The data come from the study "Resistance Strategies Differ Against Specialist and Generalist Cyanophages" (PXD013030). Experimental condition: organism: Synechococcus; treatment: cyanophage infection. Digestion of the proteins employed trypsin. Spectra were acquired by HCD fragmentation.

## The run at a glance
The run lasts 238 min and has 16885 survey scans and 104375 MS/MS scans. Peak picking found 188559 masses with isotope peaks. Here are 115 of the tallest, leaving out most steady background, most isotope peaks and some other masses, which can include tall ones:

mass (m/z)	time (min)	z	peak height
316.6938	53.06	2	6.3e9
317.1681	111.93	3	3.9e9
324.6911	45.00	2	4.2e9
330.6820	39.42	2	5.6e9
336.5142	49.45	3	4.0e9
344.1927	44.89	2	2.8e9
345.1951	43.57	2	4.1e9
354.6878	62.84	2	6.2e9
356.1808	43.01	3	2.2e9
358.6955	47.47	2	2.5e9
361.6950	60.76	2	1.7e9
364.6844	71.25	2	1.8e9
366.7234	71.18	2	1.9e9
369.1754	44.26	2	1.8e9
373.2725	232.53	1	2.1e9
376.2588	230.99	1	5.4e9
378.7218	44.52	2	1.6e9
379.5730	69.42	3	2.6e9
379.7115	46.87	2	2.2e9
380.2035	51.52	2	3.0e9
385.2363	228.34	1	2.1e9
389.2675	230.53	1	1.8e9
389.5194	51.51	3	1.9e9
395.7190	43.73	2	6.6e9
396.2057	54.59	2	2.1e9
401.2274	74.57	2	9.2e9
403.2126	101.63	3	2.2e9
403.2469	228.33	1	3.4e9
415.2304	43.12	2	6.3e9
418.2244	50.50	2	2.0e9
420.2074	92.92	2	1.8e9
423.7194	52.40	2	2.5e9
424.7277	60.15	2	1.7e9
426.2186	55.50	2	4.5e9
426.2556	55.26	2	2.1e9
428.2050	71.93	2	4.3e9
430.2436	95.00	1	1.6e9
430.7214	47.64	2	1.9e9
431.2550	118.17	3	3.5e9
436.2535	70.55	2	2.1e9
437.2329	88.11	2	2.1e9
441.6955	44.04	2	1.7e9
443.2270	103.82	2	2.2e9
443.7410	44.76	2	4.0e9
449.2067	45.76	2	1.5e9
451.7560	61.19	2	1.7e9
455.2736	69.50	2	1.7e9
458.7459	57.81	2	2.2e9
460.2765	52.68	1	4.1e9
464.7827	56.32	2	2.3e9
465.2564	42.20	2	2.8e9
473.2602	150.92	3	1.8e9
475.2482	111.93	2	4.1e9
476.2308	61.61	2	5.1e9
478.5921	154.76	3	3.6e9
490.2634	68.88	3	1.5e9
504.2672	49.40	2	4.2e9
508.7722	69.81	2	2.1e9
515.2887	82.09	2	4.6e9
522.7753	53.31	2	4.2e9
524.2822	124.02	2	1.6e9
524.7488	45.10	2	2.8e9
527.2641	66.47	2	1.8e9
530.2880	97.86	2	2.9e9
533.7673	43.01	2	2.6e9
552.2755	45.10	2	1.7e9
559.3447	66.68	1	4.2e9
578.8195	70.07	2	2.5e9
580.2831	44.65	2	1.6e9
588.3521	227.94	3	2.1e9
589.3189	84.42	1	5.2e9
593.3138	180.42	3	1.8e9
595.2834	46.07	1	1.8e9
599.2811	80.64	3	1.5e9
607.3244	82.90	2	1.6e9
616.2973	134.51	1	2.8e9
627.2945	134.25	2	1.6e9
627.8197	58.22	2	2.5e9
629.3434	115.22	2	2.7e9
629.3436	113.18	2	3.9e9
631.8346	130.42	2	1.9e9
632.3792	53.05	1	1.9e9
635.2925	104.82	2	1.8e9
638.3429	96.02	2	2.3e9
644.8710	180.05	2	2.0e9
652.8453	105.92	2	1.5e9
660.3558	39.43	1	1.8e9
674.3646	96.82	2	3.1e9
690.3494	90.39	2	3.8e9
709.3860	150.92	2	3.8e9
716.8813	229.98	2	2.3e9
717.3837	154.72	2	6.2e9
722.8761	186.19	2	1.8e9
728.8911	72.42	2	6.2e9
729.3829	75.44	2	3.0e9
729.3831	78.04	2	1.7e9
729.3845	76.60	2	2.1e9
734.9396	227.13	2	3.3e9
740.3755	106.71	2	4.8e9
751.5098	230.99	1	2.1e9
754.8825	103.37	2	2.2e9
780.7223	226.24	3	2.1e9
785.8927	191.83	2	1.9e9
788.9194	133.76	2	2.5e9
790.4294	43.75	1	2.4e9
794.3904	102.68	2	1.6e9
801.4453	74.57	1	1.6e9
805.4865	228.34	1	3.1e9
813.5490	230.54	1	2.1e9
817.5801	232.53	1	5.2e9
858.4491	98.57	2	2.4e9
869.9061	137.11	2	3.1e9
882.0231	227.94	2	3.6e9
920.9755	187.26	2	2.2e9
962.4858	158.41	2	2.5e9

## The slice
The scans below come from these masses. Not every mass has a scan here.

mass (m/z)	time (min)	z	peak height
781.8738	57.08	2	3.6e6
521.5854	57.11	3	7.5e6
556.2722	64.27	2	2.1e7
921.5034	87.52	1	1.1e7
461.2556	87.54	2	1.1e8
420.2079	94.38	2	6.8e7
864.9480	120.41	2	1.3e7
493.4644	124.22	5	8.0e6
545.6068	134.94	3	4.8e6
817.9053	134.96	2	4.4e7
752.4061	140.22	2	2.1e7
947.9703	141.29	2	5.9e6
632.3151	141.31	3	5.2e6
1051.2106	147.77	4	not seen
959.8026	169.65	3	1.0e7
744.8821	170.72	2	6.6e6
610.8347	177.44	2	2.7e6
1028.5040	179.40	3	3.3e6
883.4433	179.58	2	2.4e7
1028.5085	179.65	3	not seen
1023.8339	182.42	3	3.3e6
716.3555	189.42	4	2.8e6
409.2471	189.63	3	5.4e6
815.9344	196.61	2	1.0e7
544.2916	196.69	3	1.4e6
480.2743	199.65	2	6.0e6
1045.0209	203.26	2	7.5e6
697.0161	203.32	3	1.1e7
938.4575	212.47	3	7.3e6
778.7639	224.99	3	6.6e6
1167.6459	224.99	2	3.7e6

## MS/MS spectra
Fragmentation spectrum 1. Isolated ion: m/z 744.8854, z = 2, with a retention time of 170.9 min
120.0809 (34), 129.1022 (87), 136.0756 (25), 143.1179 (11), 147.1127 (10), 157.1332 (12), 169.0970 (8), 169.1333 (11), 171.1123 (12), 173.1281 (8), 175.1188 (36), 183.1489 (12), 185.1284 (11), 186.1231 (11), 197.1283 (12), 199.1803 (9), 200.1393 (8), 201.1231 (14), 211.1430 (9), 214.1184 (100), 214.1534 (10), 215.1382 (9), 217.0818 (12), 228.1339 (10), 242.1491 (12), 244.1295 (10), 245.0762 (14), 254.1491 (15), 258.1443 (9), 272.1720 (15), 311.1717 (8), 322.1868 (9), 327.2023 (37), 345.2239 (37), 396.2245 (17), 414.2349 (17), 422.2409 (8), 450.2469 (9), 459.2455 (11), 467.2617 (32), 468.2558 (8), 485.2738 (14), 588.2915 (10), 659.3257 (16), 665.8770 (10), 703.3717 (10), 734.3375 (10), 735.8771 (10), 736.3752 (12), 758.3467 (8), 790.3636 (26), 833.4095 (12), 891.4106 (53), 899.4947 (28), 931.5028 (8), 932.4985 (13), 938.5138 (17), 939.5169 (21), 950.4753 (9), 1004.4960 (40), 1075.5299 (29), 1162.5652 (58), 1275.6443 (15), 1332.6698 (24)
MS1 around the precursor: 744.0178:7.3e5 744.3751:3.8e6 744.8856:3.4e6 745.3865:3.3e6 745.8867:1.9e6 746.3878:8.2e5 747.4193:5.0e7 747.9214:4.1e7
Assignment: [Carbamidomethyl]-VGLSALTMAEHFR, strong
Peak labels:
mz,ion
175.1188,y1
322.1868,y2
459.2455,y3
588.2915,y4
659.3257,y5
790.3636,y6
891.4106,y7
1004.4960,y8
1075.5299,y9
1162.5652,y10
1275.6443,y11
1332.6698,y12
214.1184,b2
327.2023,b3
414.2349,b4
485.2738,b5
396.2245,b4-H2O
467.2617,b5-H2O
129.1022,a1
186.1231,a2
735.8771,prec-H2O²⁺
736.3752,prec-NH3²⁺
143.1179,internal-GL-CO
157.1332,internal-AL-CO
171.1123,internal-GL
173.1281,internal-LS-CO
185.1284,internal-AL
197.1283,internal-LT-H2O
201.1231,internal-LS
215.1382,internal-LT
258.1443,internal-GLS
120.0809,imm F

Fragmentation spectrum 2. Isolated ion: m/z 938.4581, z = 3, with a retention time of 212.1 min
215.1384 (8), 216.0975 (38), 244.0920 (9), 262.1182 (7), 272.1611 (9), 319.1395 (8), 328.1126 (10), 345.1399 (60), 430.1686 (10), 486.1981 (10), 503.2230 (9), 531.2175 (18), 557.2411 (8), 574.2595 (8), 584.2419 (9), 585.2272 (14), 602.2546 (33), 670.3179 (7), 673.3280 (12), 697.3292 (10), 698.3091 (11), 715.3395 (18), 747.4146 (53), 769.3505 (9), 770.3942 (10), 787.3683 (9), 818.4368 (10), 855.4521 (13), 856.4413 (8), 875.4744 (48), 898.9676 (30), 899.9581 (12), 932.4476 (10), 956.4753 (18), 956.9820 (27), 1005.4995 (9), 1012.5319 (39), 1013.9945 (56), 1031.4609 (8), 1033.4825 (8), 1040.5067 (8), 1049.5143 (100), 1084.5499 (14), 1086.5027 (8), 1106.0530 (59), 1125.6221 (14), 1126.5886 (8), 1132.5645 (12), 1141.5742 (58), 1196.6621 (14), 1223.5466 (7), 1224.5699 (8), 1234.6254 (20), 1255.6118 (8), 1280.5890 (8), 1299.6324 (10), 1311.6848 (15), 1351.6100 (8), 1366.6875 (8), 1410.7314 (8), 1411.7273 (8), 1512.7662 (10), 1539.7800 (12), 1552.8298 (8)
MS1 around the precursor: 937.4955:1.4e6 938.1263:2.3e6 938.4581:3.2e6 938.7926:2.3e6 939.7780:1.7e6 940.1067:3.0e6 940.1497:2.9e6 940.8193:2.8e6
Assignment: TNEWALADDSGLEVDALHGAPGLFSAR picked at isotope +1, very strong
Peak labels:
mz,ion
747.4146,y7
875.4744,y9
1012.5319,y10
1125.6221,y11
1196.6621,y12
1311.6848,y13
1410.7314,y14
1539.7800,y15
770.3942,y15²⁺
855.4521,y17²⁺
898.9676,y18²⁺
956.4753,y19²⁺
1013.9945,y20²⁺
1049.5143,y21²⁺
1106.0530,y22²⁺
1141.5742,y23²⁺
1234.6254,y24²⁺
216.0975,b2
345.1399,b3
531.2175,b4
602.2546,b5
715.3395,b6
1033.4825,b20²⁺
1040.5067,y21-H2O²⁺
1132.5645,y23-H2O²⁺
328.1126,b3-NH3
584.2419,b5-H2O
585.2272,b5-NH3
697.3292,b6-H2O
698.3091,b6-NH3
769.3505,b7-NH3
503.2230,a4
574.2595,a5
932.4476,prec-NH3³⁺
244.0920,internal-NE
430.1686,internal-NEW
956.9820,y19²⁺ M+1
1411.7273,y14 M+1

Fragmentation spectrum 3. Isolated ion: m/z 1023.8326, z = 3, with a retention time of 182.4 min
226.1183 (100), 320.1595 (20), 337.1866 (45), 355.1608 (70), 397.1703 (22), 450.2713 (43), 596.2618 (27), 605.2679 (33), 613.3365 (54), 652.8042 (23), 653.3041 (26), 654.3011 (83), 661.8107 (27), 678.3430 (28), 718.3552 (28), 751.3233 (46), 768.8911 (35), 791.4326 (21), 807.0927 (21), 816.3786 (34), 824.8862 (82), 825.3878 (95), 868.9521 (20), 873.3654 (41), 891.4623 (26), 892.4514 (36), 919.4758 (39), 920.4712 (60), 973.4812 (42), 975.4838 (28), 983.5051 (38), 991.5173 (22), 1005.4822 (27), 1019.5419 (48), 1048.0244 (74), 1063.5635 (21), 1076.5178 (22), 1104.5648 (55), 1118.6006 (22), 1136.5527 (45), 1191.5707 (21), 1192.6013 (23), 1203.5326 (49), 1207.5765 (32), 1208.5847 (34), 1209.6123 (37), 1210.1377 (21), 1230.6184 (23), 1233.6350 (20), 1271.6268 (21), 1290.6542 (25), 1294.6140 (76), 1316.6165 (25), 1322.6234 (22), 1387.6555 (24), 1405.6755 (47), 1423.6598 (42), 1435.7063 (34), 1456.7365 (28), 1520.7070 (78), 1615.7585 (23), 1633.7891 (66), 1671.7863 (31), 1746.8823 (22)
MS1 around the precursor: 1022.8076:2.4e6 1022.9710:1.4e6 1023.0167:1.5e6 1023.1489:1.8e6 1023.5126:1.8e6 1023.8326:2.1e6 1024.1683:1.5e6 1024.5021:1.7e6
Assignment: TGHAMGVPENNTLIIDN[Deamidated]GDVVELTSDSIR picked at isotope +1, strong
Peak labels:
mz,ion
678.3430,y6
791.4326,y7
920.4712,y8
1019.5419,y9
1118.6006,y10
1233.6350,y11
1290.6542,y12
1405.6755,y13
1520.7070,y14
1633.7891,y15
1746.8823,y16
654.3011,b7
605.2679,b12²⁺
1322.6234,b13
661.8107,b13²⁺
1435.7063,b14
718.3552,b14²⁺
1387.6555,y13-H2O
1615.7585,y15-H2O
596.2618,b12-H2O²⁺
652.8042,b13-H2O²⁺
653.3041,b13-NH3²⁺

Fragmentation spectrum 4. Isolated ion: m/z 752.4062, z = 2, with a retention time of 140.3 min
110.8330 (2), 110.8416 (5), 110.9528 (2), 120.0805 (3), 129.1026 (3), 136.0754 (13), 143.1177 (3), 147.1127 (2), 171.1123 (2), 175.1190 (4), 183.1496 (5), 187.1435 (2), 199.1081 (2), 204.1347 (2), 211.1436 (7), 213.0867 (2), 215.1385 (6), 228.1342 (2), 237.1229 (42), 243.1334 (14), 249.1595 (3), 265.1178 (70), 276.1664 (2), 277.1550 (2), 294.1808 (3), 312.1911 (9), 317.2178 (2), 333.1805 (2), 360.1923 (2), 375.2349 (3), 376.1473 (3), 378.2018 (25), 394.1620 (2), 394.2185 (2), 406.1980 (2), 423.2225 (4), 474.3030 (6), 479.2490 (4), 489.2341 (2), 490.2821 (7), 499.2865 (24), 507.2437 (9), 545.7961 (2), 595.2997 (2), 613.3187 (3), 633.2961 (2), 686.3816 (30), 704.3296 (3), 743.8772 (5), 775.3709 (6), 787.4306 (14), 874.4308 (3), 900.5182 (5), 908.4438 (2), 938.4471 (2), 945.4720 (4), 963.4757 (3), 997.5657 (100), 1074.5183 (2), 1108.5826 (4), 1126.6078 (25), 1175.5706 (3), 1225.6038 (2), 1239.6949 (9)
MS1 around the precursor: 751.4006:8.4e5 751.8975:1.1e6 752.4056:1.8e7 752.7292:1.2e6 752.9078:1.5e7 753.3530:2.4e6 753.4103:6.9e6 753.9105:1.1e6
Assignment: TYIEPLTPDVVTR, very strong
Peak labels:
mz,ion
175.1190,y1
276.1664,y2
375.2349,y3
474.3030,y4
686.3816,y6
787.4306,y7
394.2185,y7²⁺
900.5182,y8
997.5657,y9
499.2865,y9²⁺
1126.6078,y10
1239.6949,y11
265.1178,b2
378.2018,b3
507.2437,b4
490.2821,y9-H2O²⁺
360.1923,b3-H2O
489.2341,b4-H2O
237.1229,a2
479.2490,a4
171.1123,internal-TP-CO
183.1496,internal-PL-CO
187.1435,internal-LT-CO
199.1081,internal-TP
211.1436,internal-PL
213.0867,internal-PD
215.1385,internal-LT
243.1334,internal-IE
249.1595,internal-YI-CO
277.1550,internal-YI
294.1808,internal-PLT-H2O
312.1911,internal-PLT
406.1980,internal-YIE
136.0754,imm Y

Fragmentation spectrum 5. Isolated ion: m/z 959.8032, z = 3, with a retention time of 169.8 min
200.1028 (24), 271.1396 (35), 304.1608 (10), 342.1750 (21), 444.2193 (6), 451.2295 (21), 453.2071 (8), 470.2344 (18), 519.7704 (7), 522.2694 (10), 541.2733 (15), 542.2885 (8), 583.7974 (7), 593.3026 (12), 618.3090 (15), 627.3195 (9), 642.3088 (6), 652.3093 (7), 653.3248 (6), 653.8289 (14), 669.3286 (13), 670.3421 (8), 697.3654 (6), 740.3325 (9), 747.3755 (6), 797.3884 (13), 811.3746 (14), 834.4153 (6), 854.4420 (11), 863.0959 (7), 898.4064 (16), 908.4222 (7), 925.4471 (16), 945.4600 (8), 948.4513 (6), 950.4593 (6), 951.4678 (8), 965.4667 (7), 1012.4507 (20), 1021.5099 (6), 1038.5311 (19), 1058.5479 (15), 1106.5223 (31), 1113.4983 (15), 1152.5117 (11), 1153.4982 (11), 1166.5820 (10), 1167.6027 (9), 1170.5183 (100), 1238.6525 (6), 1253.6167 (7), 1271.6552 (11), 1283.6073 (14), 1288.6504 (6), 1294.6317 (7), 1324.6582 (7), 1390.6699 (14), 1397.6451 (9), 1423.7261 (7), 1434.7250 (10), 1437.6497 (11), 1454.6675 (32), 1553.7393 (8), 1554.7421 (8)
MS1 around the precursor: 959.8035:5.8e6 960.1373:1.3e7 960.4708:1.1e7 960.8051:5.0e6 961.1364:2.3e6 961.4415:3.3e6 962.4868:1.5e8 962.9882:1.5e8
Assignment: AQAAQAQQQLQSAVGNIGTNSAM[Oxidation]AAFER, very strong
Peak labels:
mz,ion
304.1608,y2
451.2295,y3
522.2694,y4
593.3026,y5
740.3325,y6
811.3746,y7
898.4064,y8
1012.4507,y9
1113.4983,y10
1170.5183,y11
1283.6073,y12
642.3088,y12²⁺
1397.6451,y13
1454.6675,y14
1553.7393,y15
200.1028,b2
271.1396,b3
342.1750,b4
470.2344,b5
541.2733,b6
669.3286,b7
797.3884,b8
925.4471,b9
1038.5311,b10
1166.5820,b11
1253.6167,b12
1324.6582,b13
1423.7261,b14
747.3755,y7-CH4SO
948.4513,y9-CH4SO
1106.5223,y11-CH4SO
1152.5117,y11-H2O
1153.4982,y11-NH3
1390.6699,y14-CH4SO
1437.6497,y14-NH3
453.2071,b5-NH3
652.3093,b7-NH3
908.4222,b9-NH3
1021.5099,b10-NH3
1554.7421,y15 M+1

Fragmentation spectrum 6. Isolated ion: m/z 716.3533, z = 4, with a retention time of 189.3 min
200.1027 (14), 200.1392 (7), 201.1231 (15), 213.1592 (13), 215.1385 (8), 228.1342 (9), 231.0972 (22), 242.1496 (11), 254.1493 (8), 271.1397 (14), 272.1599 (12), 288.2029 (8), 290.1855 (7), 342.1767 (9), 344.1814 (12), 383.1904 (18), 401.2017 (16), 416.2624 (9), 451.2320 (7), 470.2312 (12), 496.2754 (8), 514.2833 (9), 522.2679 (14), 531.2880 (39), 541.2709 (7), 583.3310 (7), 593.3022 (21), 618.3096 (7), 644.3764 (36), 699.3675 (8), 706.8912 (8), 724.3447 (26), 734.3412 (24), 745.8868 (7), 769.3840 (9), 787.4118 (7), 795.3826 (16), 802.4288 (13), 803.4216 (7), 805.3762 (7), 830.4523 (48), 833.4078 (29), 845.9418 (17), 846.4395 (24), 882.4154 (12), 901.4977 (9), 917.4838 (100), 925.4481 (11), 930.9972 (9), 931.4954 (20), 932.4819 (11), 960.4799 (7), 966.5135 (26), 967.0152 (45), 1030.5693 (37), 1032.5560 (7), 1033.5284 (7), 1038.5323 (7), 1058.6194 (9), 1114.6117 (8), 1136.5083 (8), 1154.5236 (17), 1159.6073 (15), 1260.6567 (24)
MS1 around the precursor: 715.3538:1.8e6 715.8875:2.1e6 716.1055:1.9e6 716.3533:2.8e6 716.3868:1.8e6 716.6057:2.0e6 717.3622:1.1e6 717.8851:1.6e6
Assignment: AQAAQAQQQLQSAVGNIGTNSAMAAFER picked at isotope +1, strong / AQAAQAQQQLQSAVGN[Deamidated]IGTNSAMAAFER, very weak
Either deamidation, or the instrument picked a heavier isotope.
Peak labels, taking the likeliest candidate:
mz,ion
451.2320,y3
522.2679,y4
593.3022,y5
724.3447,y6
795.3826,y7
882.4154,y8
1154.5236,y11
200.1027,b2
271.1397,b3
342.1767,b4
470.2312,b5
541.2709,b6
925.4481,b9
1038.5323,b10
1136.5083,y11-H2O
228.1342,internal-AVG
254.1493,internal-IGT-H2O
272.1599,internal-IGT

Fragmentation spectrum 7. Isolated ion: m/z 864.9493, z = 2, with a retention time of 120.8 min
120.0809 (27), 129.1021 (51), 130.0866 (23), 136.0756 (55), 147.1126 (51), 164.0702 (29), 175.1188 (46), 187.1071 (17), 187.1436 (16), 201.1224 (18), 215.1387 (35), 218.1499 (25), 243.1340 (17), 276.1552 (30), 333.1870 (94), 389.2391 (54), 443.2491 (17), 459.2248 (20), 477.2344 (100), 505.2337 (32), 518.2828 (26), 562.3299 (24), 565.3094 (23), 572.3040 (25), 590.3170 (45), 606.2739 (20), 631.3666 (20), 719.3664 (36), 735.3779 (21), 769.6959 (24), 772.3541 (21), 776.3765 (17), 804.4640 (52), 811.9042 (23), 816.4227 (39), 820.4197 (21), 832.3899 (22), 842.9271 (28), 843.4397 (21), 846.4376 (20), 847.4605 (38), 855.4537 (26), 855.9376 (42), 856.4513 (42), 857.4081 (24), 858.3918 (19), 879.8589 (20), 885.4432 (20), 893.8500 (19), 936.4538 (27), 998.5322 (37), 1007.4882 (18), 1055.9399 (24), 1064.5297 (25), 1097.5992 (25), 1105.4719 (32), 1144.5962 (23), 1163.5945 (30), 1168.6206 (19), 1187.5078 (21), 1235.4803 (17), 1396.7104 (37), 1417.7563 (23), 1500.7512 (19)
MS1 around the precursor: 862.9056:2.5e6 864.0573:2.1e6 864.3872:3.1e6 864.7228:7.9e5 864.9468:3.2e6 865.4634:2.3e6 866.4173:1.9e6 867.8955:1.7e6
Assignment: VQSHLVETVGGMETIK picked at isotope +1, moderate
Peak labels:
mz,ion
147.1126,y1
735.3779,y7
1064.5297,y10
1163.5945,y11
565.3094,b5
129.1021,y1-H2O
130.0866,y1-NH3
816.4227,y8-H2O
1396.7104,y13-NH3
855.4537,prec-H2O²⁺
855.9376,prec-NH3²⁺

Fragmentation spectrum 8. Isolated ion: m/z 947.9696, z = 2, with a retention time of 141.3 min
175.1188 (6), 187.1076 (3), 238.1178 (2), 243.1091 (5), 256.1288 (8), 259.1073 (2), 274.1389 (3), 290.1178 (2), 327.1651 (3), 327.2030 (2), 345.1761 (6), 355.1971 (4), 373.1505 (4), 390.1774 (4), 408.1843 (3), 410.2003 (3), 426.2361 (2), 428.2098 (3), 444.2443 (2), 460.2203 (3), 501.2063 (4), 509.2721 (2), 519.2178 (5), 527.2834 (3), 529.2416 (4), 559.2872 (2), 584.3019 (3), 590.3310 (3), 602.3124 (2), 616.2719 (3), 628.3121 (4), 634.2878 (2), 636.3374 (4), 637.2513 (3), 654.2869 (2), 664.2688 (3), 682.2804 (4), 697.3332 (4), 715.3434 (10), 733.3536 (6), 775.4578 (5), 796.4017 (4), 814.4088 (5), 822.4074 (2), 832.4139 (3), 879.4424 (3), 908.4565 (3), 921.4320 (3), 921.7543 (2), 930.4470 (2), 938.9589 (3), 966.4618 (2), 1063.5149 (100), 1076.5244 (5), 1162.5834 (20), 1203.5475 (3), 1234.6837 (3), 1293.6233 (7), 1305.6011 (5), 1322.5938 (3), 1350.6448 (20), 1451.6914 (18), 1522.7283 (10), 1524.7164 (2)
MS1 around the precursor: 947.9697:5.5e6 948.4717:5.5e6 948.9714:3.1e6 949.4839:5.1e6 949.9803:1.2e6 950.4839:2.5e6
Assignment: VSSVATGMVPSGWSATTTR, very strong
Peak labels:
mz,ion
175.1188,y1
822.4074,y7
966.4618,y9
1063.5149,y10
1162.5834,y11
1293.6233,y12
1350.6448,y13
1451.6914,y14
1522.7283,y15
187.1076,b2
274.1389,b3
444.2443,b5
602.3124,b7
733.3536,b8
832.4139,b9
256.1288,b3-H2O
355.1971,b4-H2O
426.2361,b5-H2O
527.2834,b6-H2O
584.3019,b7-H2O
715.3434,b8-H2O
814.4088,b9-H2O
938.9589,prec-H2O²⁺
290.1178,internal-TGM
345.1761,internal-SSVA

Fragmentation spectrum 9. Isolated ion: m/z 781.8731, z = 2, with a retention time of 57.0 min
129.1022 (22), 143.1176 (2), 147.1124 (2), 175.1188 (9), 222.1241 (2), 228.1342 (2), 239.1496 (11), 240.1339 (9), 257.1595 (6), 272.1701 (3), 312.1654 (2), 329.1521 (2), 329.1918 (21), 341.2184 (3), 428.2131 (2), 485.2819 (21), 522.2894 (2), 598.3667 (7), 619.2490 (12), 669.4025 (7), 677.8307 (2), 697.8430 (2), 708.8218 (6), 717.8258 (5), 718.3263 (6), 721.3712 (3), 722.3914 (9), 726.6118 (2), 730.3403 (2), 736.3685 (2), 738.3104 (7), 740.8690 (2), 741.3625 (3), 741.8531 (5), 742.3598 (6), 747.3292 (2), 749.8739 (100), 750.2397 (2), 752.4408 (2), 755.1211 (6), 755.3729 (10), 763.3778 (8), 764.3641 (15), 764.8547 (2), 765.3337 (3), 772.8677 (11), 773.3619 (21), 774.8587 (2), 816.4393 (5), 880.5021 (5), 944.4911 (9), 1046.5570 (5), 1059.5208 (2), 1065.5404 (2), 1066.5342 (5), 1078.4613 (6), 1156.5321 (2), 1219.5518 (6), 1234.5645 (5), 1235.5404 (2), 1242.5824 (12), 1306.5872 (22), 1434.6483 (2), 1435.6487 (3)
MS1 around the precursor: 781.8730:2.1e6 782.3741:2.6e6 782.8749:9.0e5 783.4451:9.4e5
Assignment: KQSC[Carbamidomethyl]DQM[Oxidation]AIGVGPR, very strong
Peak labels:
mz,ion
175.1188,y1
272.1701,y2
329.1918,y3
485.2819,y5
598.3667,y6
669.4025,y7
816.4393,y8
944.4911,y9
1059.5208,y10
1219.5518,y11
1306.5872,y12
1434.6483,y13
717.8258,y13²⁺
257.1595,b2
619.2490,b5
1078.4613,b9
1234.5645,b11
312.1654,y3-NH3
752.4408,y8-CH4SO
880.5021,y9-CH4SO
1242.5824,y12-CH4SO
708.8218,y13-H2O²⁺
239.1496,b2-H2O
240.1339,b2-NH3
749.8739,prec-CH4SO²⁺
772.8677,prec-H2O²⁺
773.3619,prec-NH3²⁺
341.2184,internal-AIGV
718.3263,y13²⁺ M+1
1435.6487,y13 M+1

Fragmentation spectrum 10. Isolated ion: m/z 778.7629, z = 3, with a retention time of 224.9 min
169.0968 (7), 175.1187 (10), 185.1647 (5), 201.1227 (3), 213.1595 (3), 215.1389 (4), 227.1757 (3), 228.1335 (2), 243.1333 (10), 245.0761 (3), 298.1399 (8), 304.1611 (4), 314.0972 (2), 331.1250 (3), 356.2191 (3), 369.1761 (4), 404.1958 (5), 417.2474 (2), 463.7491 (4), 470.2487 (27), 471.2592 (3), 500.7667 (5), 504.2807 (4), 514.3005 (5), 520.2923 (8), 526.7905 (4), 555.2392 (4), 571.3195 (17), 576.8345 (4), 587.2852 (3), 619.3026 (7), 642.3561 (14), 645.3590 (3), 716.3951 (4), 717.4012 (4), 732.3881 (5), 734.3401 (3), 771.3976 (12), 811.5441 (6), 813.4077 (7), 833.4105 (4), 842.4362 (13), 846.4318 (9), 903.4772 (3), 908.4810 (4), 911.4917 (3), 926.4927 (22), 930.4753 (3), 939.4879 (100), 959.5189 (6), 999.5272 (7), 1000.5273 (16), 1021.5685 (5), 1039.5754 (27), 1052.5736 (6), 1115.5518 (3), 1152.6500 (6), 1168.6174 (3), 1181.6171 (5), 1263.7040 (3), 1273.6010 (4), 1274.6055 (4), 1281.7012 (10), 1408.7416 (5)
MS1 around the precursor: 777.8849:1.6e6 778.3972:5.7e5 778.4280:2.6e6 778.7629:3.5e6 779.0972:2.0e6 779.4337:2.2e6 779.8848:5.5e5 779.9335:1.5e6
Assignment: IGSLQQADLLLELPAEAGPLER picked at isotope +1, very strong
Peak labels:
mz,ion
175.1187,y1
304.1611,y2
417.2474,y3
514.3005,y4
571.3195,y5
642.3561,y6
771.3976,y7
842.4362,y8
939.4879,y9
470.2487,y9²⁺
1052.5736,y10
526.7905,y10²⁺
1181.6171,y11
813.4077,b8
926.4927,b9
1039.5754,b10
1152.6500,b11
1281.7012,b12
908.4810,b9-H2O
1021.5685,b10-H2O
1263.7040,b12-H2O
169.0968,internal-PA
201.1227,internal-SL
215.1389,internal-LE-CO
227.1757,internal-LL
243.1333,internal-LE
298.1399,internal-PAE
356.2191,internal-LLE
369.1761,internal-PAEA

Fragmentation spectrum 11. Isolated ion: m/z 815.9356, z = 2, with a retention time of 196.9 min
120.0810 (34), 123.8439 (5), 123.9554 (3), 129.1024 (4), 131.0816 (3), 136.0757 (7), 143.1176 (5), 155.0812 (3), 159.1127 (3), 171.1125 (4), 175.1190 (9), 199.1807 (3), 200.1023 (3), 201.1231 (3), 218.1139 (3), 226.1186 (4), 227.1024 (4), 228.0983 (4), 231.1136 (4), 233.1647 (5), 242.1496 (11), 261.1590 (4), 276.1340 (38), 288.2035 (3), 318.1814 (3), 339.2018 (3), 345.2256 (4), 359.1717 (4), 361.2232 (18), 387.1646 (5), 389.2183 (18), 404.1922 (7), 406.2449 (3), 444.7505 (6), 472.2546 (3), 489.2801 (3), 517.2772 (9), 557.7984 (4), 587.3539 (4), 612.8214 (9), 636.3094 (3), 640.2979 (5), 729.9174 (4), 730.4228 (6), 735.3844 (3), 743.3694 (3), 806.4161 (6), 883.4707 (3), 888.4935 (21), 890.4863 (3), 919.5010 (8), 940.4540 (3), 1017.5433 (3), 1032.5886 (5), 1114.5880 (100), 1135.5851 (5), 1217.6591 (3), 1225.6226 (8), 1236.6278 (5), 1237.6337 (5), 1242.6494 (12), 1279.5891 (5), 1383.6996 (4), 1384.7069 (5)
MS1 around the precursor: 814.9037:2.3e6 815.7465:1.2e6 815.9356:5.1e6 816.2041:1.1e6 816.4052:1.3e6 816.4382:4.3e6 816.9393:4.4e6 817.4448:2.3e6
Assignment: AGFIQPEPGFLEGLR, very strong
Peak labels:
mz,ion
175.1190,y1
288.2035,y2
345.2256,y3
587.3539,y5
888.4935,y8
444.7505,y8²⁺
1017.5433,y9
1114.5880,y10
557.7984,y10²⁺
1242.6494,y11
276.1340,b3
389.2183,b4
517.2772,b5
743.3694,b7
1225.6226,y11-NH3
612.8214,y11-H2O²⁺
361.2232,a4
489.2801,a5
143.1176,internal-GL-CO
155.0812,internal-PG
171.1125,internal-GL
226.1186,internal-QP
227.1024,internal-PE
233.1647,internal-FI-CO
242.1496,internal-IQ
261.1590,internal-FI
318.1814,internal-GFI
339.2018,internal-IQP
120.0810,imm F

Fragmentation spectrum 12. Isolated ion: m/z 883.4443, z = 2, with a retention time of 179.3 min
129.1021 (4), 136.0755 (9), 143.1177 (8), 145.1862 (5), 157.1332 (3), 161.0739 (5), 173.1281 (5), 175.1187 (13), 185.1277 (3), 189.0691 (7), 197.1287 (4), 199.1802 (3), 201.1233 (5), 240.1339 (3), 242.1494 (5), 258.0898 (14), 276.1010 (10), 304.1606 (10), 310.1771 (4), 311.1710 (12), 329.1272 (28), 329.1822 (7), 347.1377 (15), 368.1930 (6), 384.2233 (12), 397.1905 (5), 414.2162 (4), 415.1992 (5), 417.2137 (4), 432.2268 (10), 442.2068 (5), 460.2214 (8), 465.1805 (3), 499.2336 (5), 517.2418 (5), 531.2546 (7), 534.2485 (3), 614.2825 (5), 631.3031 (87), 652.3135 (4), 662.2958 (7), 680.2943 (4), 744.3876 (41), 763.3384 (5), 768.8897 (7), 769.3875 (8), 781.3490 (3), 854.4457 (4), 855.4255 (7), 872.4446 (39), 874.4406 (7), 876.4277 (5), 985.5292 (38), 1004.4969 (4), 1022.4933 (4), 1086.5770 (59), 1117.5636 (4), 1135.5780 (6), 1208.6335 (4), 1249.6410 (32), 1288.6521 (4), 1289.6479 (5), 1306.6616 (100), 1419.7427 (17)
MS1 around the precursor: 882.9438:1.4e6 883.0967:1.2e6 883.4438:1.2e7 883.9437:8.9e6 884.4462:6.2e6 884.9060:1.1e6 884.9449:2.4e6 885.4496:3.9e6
Assignment: GMSALGYTLQLPTEER, very strong
Peak labels:
mz,ion
175.1187,y1
304.1606,y2
534.2485,y4
631.3031,y5
744.3876,y6
872.4446,y7
985.5292,y8
1086.5770,y9
1249.6410,y10
1306.6616,y11
1419.7427,y12
189.0691,b2
276.1010,b3
347.1377,b4
460.2214,b5
517.2418,b6
781.3490,b8
1022.4933,b10
1135.5780,b11
614.2825,y5-NH3
855.4255,y7-NH3
1288.6521,y11-H2O
258.0898,b3-H2O
329.1272,b4-H2O
442.2068,b5-H2O
499.2336,b6-H2O
662.2958,b7-H2O
763.3384,b8-H2O
876.4277,b9-H2O
1117.5636,b11-H2O
161.0739,a2
432.2268,a5
874.4406,prec-H2O²⁺
157.1332,internal-AL-CO
185.1277,internal-AL
242.1494,internal-LQ
329.1822,internal-SALG
136.0755,imm Y
1289.6479,y11-H2O M+1

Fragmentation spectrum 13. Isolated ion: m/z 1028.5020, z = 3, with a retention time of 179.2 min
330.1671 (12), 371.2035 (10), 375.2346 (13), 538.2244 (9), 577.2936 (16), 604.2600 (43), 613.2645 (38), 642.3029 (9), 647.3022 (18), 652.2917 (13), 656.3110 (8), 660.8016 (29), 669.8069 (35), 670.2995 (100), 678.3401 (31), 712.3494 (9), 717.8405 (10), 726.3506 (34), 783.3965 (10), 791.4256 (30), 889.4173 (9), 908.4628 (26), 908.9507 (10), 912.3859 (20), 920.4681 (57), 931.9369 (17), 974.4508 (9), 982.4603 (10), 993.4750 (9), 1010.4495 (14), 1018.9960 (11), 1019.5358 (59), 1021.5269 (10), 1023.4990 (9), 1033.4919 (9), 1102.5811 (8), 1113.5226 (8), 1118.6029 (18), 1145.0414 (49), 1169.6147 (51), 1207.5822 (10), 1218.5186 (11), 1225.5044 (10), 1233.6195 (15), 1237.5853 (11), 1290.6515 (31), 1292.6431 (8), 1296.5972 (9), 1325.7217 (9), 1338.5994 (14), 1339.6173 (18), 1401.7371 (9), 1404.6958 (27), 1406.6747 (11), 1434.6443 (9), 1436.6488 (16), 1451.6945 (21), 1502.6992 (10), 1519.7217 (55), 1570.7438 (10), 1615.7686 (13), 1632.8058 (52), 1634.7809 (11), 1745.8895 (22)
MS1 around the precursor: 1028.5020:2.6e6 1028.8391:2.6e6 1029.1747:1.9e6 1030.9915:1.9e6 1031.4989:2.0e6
Assignment: TGHAM[Oxidation]GVPENNTLIIDNGDVVELTSDSIR, very strong
Peak labels:
mz,ion
375.2346,y3
577.2936,y5
678.3401,y6
791.4256,y7
920.4681,y8
1019.5358,y9
1118.6029,y10
1233.6195,y11
1290.6515,y12
1404.6958,y13
1519.7217,y14
1632.8058,y15
1745.8895,y16
670.2995,b7
613.2645,b12²⁺
1338.5994,b13
669.8069,b13²⁺
1451.6945,b14
726.3506,b14²⁺
1502.6992,y14-NH3
1615.7686,y15-NH3
652.2917,b7-H2O
604.2600,b12-H2O²⁺
660.8016,b13-H2O²⁺
717.8405,b14-NH3²⁺
974.4508,b19-H2O²⁺
642.3029,a7

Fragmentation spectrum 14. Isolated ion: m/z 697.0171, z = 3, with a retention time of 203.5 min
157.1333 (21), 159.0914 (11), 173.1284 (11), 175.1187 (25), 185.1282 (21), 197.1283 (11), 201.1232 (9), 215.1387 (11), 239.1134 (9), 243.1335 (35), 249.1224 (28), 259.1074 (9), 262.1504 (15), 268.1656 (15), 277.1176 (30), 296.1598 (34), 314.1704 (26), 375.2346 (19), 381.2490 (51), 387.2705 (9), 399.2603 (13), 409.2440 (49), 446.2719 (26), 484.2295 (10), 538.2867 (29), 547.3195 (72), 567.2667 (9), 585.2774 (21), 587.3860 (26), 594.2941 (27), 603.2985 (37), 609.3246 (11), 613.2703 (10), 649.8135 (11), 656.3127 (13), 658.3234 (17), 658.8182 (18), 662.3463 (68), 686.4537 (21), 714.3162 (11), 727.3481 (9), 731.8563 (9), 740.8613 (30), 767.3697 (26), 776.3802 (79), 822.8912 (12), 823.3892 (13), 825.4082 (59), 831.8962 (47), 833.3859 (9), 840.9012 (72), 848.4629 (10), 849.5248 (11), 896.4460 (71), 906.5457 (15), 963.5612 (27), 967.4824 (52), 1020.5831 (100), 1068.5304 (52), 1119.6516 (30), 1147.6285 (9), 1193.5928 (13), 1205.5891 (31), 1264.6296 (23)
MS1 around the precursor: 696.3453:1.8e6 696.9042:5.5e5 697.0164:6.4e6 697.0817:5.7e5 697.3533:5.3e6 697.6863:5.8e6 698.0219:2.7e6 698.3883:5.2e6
Assignment: [Gln->pyro-Glu]-QLALEAFQHTAAYDTAISR, very strong
Peak labels:
mz,ion
175.1187,y1
262.1504,y2
375.2346,y3
446.2719,y4
547.3195,y5
662.3463,y6
825.4082,y7
896.4460,y8
967.4824,y9
1068.5304,y10
1205.5891,y11
603.2985,y11²⁺
740.8613,y13²⁺
776.3802,y14²⁺
840.9012,y15²⁺
296.1598,b3
409.2440,b4
538.2867,b5
609.3246,b6
1193.5928,b11
1264.6296,b12
594.2941,y11-H2O²⁺
658.3234,y12-H2O²⁺
658.8182,y12-NH3²⁺
731.8563,y13-H2O²⁺
767.3697,y14-H2O²⁺
831.8962,y15-H2O²⁺
197.1283,a2
268.1656,a3
381.2490,a4
157.1333,internal-LA-CO
173.1284,internal-IS-CO
185.1282,internal-LA
201.1232,internal-IS
215.1387,internal-LE-CO
239.1134,internal-HT
243.1335,internal-LE
314.1704,internal-ALE
484.2295,internal-AFQH

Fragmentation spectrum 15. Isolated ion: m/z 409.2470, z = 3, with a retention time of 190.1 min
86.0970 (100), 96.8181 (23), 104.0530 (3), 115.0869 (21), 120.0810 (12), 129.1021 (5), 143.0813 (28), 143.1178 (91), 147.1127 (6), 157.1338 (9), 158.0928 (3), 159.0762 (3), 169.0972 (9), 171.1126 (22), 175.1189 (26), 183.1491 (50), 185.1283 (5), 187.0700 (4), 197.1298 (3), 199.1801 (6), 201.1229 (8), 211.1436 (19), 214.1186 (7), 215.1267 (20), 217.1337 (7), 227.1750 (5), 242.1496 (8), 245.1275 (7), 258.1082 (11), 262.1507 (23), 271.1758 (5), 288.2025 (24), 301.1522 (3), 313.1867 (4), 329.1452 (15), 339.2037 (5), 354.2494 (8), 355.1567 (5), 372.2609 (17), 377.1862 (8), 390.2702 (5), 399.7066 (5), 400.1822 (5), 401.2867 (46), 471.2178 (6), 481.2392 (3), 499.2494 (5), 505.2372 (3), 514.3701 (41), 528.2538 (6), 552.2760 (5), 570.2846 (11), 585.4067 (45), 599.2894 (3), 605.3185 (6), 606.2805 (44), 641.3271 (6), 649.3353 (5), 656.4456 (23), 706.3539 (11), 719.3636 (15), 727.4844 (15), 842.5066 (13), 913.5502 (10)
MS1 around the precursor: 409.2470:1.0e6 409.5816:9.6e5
Assignment: GIAAADAAALLLR, very strong
Peak labels:
mz,ion
175.1189,y1
288.2025,y2
401.2867,y3
514.3701,y4
585.4067,y5
656.4456,y6
727.4844,y7
842.5066,y8
913.5502,y9
171.1126,b2
242.1496,b3
313.1867,b4
499.2494,b6
570.2846,b7
641.3271,b8
158.0928,y1-NH3
271.1758,y2-NH3
481.2392,b6-H2O
552.2760,b7-H2O
143.1178,a2
115.0869,internal-AA-CO
143.0813,internal-AA
157.1338,internal-IA-CO
159.0762,internal-AD-CO
185.1283,internal-IA
187.0700,internal-AD
199.1801,internal-LL-CO
214.1186,internal-AAA
227.1750,internal-LL
258.1082,internal-AAD
329.1452,internal-AAAD
86.0970,imm L/I

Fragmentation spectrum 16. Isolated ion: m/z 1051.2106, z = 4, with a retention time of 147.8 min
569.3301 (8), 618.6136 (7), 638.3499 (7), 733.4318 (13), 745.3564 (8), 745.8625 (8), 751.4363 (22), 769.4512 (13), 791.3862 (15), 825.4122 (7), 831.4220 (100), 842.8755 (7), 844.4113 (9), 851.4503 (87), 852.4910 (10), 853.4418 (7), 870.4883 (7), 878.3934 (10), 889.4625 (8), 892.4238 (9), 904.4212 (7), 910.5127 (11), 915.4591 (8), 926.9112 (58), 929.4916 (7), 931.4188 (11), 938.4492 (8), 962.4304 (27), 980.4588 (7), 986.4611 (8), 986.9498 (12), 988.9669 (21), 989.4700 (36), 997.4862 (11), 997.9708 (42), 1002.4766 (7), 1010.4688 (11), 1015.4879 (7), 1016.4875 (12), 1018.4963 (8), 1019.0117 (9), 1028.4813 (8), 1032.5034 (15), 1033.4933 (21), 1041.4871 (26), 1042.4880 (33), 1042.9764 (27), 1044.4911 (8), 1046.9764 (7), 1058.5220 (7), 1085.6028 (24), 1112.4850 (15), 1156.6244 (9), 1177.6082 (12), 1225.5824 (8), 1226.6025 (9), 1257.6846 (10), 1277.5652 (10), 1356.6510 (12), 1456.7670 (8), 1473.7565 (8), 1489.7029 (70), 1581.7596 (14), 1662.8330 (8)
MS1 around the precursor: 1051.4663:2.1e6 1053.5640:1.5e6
Assignment: unidentified

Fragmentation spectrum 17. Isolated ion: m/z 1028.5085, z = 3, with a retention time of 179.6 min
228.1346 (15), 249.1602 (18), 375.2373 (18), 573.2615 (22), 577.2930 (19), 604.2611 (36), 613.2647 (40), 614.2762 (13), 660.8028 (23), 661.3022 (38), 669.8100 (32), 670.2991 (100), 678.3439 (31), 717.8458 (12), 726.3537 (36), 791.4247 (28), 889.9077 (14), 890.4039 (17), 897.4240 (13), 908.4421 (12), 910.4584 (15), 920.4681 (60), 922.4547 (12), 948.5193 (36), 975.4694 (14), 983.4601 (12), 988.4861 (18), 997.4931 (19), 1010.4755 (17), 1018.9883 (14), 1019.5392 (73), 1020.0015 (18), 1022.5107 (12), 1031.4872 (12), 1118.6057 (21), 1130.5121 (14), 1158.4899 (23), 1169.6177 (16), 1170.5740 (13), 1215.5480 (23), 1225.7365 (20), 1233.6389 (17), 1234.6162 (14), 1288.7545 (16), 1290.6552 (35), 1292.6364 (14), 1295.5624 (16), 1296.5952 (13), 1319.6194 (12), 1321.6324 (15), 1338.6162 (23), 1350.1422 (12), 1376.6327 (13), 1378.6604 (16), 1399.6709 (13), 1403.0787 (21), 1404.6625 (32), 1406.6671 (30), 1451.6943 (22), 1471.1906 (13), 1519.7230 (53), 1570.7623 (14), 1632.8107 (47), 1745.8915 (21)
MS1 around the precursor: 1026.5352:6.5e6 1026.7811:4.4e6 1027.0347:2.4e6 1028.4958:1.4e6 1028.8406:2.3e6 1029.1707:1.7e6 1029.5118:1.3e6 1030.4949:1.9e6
Same precursor as scan 13 and at about the same time. Recurring here: scan 13's y8, y9, y10, y11, y12, y14, y15 and y16.
Assignment: TGHAM[Oxidation]GVPENNTLIIDNGDVVELTSDSIR, strong
Peak labels:
mz,ion
375.2373,y3
577.2930,y5
678.3439,y6
791.4247,y7
920.4681,y8
1019.5392,y9
1118.6057,y10
1233.6389,y11
1290.6552,y12
1519.7230,y14
1632.8107,y15
1745.8915,y16
670.2991,b7
613.2647,b12²⁺
1338.6162,b13
669.8100,b13²⁺
1451.6943,b14
726.3537,b14²⁺
897.4240,b17²⁺
983.4601,b19²⁺
604.2611,b12-H2O²⁺
660.8028,b13-H2O²⁺
717.8458,b14-NH3²⁺
1022.5107,prec-H2O³⁺

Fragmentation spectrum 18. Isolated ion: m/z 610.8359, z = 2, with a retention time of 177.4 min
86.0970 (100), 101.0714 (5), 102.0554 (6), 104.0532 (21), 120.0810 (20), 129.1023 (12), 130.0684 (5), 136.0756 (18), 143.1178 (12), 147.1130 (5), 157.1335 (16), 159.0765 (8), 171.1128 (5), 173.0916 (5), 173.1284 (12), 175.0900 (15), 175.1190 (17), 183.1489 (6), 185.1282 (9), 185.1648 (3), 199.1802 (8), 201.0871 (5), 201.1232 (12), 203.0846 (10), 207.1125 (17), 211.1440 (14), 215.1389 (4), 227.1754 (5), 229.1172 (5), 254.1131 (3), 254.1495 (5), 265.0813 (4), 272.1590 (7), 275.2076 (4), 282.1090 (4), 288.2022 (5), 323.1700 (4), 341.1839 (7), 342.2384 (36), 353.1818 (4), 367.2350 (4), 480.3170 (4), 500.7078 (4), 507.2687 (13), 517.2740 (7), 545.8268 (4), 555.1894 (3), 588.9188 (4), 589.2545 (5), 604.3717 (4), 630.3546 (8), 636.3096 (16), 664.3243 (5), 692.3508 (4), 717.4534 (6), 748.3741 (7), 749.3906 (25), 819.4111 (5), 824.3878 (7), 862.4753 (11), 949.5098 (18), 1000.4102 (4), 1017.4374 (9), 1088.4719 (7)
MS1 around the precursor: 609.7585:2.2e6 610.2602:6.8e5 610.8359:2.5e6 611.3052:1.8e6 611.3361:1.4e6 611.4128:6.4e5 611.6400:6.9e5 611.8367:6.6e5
Assignment: TGLSLLEGFQR, very strong
Peak labels:
mz,ion
175.1190,y1
507.2687,y4
636.3096,y5
749.3906,y6
862.4753,y7
949.5098,y8
159.0765,b2
272.1590,b3
254.1495,b3-H2O
341.1839,b4-H2O
86.0970,imm L/I
101.0714,imm Q
102.0554,imm E
120.0810,imm F

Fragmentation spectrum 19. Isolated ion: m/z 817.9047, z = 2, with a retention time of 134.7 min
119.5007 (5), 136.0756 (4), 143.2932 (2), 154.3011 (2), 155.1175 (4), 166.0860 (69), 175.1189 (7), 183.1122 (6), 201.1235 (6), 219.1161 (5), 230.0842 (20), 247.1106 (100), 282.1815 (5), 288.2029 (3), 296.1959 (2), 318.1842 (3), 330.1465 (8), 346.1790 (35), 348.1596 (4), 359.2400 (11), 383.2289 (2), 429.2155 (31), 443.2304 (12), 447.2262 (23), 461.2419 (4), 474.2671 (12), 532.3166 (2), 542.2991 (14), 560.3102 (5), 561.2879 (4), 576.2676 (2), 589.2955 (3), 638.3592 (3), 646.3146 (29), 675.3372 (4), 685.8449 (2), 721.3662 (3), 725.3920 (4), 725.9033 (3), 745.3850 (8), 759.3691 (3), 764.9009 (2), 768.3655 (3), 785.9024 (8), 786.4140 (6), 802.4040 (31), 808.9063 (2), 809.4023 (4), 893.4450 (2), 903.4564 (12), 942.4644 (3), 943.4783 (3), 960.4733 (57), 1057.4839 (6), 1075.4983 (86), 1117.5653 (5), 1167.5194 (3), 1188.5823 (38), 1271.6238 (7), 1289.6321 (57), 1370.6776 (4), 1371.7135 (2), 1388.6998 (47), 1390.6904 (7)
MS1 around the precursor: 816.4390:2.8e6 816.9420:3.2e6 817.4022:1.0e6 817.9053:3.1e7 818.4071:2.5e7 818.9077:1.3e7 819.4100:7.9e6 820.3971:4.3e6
Assignment: VM[Oxidation]VTIDGTGVGDDALR, very strong
Peak labels:
mz,ion
175.1189,y1
288.2029,y2
359.2400,y3
474.2671,y4
589.2955,y5
646.3146,y6
745.3850,y7
802.4040,y8
903.4564,y9
960.4733,y10
1075.4983,y11
1188.5823,y12
1289.6321,y13
1388.6998,y14
768.3655,y15²⁺
247.1106,b2
346.1790,b3
447.2262,b4
560.3102,b5
675.3372,b6
942.4644,y10-H2O
1057.4839,y11-H2O
1271.6238,y13-H2O
1370.6776,y14-H2O
685.8449,y14-H2O²⁺
759.3691,y15-H2O²⁺
183.1122,b2-CH4SO
282.1815,b3-CH4SO
383.2289,b4-CH4SO
429.2155,b4-H2O
542.2991,b5-H2O
219.1161,a2
318.1842,a3
532.3166,a5
785.9024,prec-CH4SO²⁺
808.9063,prec-H2O²⁺
201.1235,internal-VT
330.1465,internal-M[Oxidation]VT-H2O
348.1596,internal-M[Oxidation]VT
461.2419,internal-M[Oxidation]VTI

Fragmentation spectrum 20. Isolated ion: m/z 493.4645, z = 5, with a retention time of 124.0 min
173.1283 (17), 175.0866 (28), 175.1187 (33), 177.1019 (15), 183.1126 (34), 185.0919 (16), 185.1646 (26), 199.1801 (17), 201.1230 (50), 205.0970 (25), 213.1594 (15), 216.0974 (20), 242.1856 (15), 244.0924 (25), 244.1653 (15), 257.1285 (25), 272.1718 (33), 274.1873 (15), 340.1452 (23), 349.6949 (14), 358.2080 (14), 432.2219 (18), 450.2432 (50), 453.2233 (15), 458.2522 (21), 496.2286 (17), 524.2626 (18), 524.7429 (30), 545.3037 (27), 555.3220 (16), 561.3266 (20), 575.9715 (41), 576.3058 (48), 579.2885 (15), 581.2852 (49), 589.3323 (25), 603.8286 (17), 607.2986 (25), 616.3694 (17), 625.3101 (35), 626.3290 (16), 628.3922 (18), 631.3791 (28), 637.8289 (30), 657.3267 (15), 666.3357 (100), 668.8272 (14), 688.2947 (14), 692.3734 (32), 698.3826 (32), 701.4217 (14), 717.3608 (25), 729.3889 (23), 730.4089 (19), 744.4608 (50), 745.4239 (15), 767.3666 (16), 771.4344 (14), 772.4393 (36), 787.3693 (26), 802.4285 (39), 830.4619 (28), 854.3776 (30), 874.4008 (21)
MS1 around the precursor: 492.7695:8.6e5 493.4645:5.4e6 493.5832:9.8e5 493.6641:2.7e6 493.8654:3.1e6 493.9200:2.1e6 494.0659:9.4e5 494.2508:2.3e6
Assignment: MAHLATIGAHHVN[Deamidated]GVAALHSDLVK, moderate
Peak labels:
mz,ion
561.3266,y5
698.3826,y6
349.6949,y6²⁺
555.3220,y11²⁺
575.9715,y17³⁺
340.1452,b3
453.2233,b4
524.2626,b5
625.3101,b6
603.8286,y12-H2O²⁺
607.2986,b6-H2O
668.8272,b13-H2O²⁺
175.0866,a2
576.3058,y17³⁺ M+1

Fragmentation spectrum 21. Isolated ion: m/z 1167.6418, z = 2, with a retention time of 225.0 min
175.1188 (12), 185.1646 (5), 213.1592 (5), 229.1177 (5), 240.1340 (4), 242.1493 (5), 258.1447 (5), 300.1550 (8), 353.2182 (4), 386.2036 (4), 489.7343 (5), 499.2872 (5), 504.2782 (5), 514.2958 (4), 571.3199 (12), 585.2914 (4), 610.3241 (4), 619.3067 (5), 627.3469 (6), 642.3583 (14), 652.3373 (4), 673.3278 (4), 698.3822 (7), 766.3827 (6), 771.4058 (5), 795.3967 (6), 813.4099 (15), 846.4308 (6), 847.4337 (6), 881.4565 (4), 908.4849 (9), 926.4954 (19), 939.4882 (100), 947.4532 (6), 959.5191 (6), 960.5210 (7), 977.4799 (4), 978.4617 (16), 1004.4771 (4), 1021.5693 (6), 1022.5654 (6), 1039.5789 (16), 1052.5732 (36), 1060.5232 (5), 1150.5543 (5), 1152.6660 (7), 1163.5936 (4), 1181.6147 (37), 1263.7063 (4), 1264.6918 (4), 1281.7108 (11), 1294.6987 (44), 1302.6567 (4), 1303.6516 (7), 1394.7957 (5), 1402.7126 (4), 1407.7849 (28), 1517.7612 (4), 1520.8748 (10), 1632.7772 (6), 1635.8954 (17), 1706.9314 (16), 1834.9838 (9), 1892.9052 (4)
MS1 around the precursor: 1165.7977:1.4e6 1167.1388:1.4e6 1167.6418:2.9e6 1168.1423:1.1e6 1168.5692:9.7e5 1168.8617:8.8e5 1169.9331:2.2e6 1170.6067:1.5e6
Assignment: IGSLQQADLLLELPAEAGPLER picked at isotope +1, very strong
Peak labels:
mz,ion
175.1188,y1
514.2958,y4
571.3199,y5
642.3583,y6
771.4058,y7
939.4882,y9
1052.5732,y10
1181.6147,y11
1294.6987,y12
1407.7849,y13
1520.8748,y14
1635.8954,y15
1706.9314,y16
1834.9838,y17
258.1447,b3
499.2872,b5
627.3469,b6
698.3822,b7
813.4099,b8
926.4954,b9
1039.5789,b10
1152.6660,b11
1281.7108,b12
1394.7957,b13
240.1340,b3-H2O
353.2182,b4-H2O
610.3241,b6-NH3
795.3967,b8-H2O
908.4849,b9-H2O
1021.5693,b10-H2O
229.1177,internal-DL
242.1493,internal-LQ
300.1550,internal-ADL
386.2036,internal-GSLQ
1022.5654,b10-H2O M+1

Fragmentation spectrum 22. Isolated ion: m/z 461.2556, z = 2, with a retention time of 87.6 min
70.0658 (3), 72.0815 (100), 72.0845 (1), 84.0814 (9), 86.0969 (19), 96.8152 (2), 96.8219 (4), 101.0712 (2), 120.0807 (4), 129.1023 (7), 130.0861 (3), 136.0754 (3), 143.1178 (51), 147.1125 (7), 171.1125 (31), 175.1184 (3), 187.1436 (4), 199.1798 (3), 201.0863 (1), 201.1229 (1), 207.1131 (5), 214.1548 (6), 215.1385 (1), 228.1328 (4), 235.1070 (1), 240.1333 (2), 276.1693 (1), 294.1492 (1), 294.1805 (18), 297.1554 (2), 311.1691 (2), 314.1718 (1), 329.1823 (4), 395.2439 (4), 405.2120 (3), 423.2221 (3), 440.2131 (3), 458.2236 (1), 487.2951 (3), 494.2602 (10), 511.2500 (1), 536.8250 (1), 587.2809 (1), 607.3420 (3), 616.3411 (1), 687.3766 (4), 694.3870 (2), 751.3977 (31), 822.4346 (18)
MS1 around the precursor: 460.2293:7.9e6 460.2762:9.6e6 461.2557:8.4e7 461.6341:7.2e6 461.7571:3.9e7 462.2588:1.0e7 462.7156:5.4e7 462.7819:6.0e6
Assignment: VAGSIAEFK, very strong
Peak labels:
mz,ion
147.1125,y1
294.1805,y2
423.2221,y3
494.2602,y4
607.3420,y5
751.3977,y7
822.4346,y8
171.1125,b2
228.1328,b3
129.1023,y1-H2O
130.0861,y1-NH3
276.1693,y2-H2O
405.2120,y3-H2O
297.1554,b4-H2O
143.1178,a2
201.0863,internal-AE
201.1229,internal-SI
314.1718,internal-IAE
329.1823,internal-AGSI
72.0815,imm V
84.0814,imm K-NH3
86.0969,imm L/I
120.0807,imm F

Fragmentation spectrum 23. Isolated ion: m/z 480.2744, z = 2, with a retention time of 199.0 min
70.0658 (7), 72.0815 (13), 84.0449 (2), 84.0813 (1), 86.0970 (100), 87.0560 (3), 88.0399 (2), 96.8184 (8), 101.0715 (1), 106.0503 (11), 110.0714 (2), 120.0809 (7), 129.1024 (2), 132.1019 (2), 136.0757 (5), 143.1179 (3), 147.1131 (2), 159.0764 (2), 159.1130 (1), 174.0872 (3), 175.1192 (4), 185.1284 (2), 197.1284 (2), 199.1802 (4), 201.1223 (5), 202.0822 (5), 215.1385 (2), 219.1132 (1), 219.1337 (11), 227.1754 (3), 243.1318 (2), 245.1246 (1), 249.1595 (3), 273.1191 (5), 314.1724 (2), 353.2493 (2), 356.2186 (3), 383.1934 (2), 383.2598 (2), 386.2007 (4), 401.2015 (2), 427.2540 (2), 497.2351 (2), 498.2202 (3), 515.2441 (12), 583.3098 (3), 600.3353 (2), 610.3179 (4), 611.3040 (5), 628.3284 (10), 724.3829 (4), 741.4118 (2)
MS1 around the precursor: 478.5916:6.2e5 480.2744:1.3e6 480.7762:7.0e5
Assignment: NSALEILLS, very strong
Peak labels:
mz,ion
106.0503,y1
219.1337,y2
202.0822,b2
273.1191,b3
386.2007,b4
515.2441,b5
628.3284,b6
741.4118,b7
88.0399,y1-H2O
201.1223,y2-H2O
497.2351,b5-H2O
498.2202,b5-NH3
610.3179,b6-H2O
611.3040,b6-NH3
724.3829,b7-NH3
87.0560,a1
174.0872,a2
245.1246,a3
600.3353,a6
159.0764,internal-SA
185.1284,internal-AL
199.1802,internal-IL-CO
215.1385,internal-LE-CO
227.1754,internal-IL
243.1318,internal-LE
314.1724,internal-ALE
356.2186,internal-LEI
401.2015,internal-SALE
427.2540,internal-ALEI
84.0449,imm E-H2O
86.0970,imm L/I

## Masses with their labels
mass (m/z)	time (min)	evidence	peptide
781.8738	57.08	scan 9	KQSC[Carbamidomethyl]DQM[Oxidation]AIGVGPR
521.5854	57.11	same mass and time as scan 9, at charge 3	KQSC[Carbamidomethyl]DQM[Oxidation]AIGVGPR
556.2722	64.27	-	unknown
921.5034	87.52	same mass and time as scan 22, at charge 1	VAGSIAEFK
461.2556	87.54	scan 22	VAGSIAEFK
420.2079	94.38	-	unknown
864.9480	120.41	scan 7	VQSHLVETVGGMETIK picked at isotope +1 (uncertain)
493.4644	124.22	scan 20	MAHLATIGAHHVN[Deamidated]GVAALHSDLVK (uncertain)
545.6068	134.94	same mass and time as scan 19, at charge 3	VM[Oxidation]VTIDGTGVGDDALR
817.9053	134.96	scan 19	VM[Oxidation]VTIDGTGVGDDALR
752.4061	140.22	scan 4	TYIEPLTPDVVTR
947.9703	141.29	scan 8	VSSVATGMVPSGWSATTTR
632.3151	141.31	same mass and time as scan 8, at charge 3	VSSVATGMVPSGWSATTTR
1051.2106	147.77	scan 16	unknown
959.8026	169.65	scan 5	AQAAQAQQQLQSAVGNIGTNSAM[Oxidation]AAFER
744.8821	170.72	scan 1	[Carbamidomethyl]-VGLSALTMAEHFR
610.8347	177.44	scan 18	TGLSLLEGFQR
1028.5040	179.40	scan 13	TGHAM[Oxidation]GVPENNTLIIDNGDVVELTSDSIR
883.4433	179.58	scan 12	GMSALGYTLQLPTEER
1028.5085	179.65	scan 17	TGHAM[Oxidation]GVPENNTLIIDNGDVVELTSDSIR
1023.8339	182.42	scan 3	TGHAMGVPENNTLIIDN[Deamidated]GDVVELTSDSIR picked at isotope +1
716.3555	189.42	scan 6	AQAAQAQQQLQSAVGNIGTNSAMAAFER picked at isotope +1
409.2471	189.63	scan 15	GIAAADAAALLLR
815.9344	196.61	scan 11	AGFIQPEPGFLEGLR
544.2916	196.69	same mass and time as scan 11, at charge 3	AGFIQPEPGFLEGLR
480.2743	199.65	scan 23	NSALEILLS
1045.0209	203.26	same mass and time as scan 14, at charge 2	[Gln->pyro-Glu]-QLALEAFQHTAAYDTAISR
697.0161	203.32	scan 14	[Gln->pyro-Glu]-QLALEAFQHTAAYDTAISR
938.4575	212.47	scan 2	TNEWALADDSGLEVDALHGAPGLFSAR picked at isotope +1
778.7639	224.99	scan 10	IGSLQQADLLLELPAEAGPLER picked at isotope +1
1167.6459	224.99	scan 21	IGSLQQADLLLELPAEAGPLER picked at isotope +1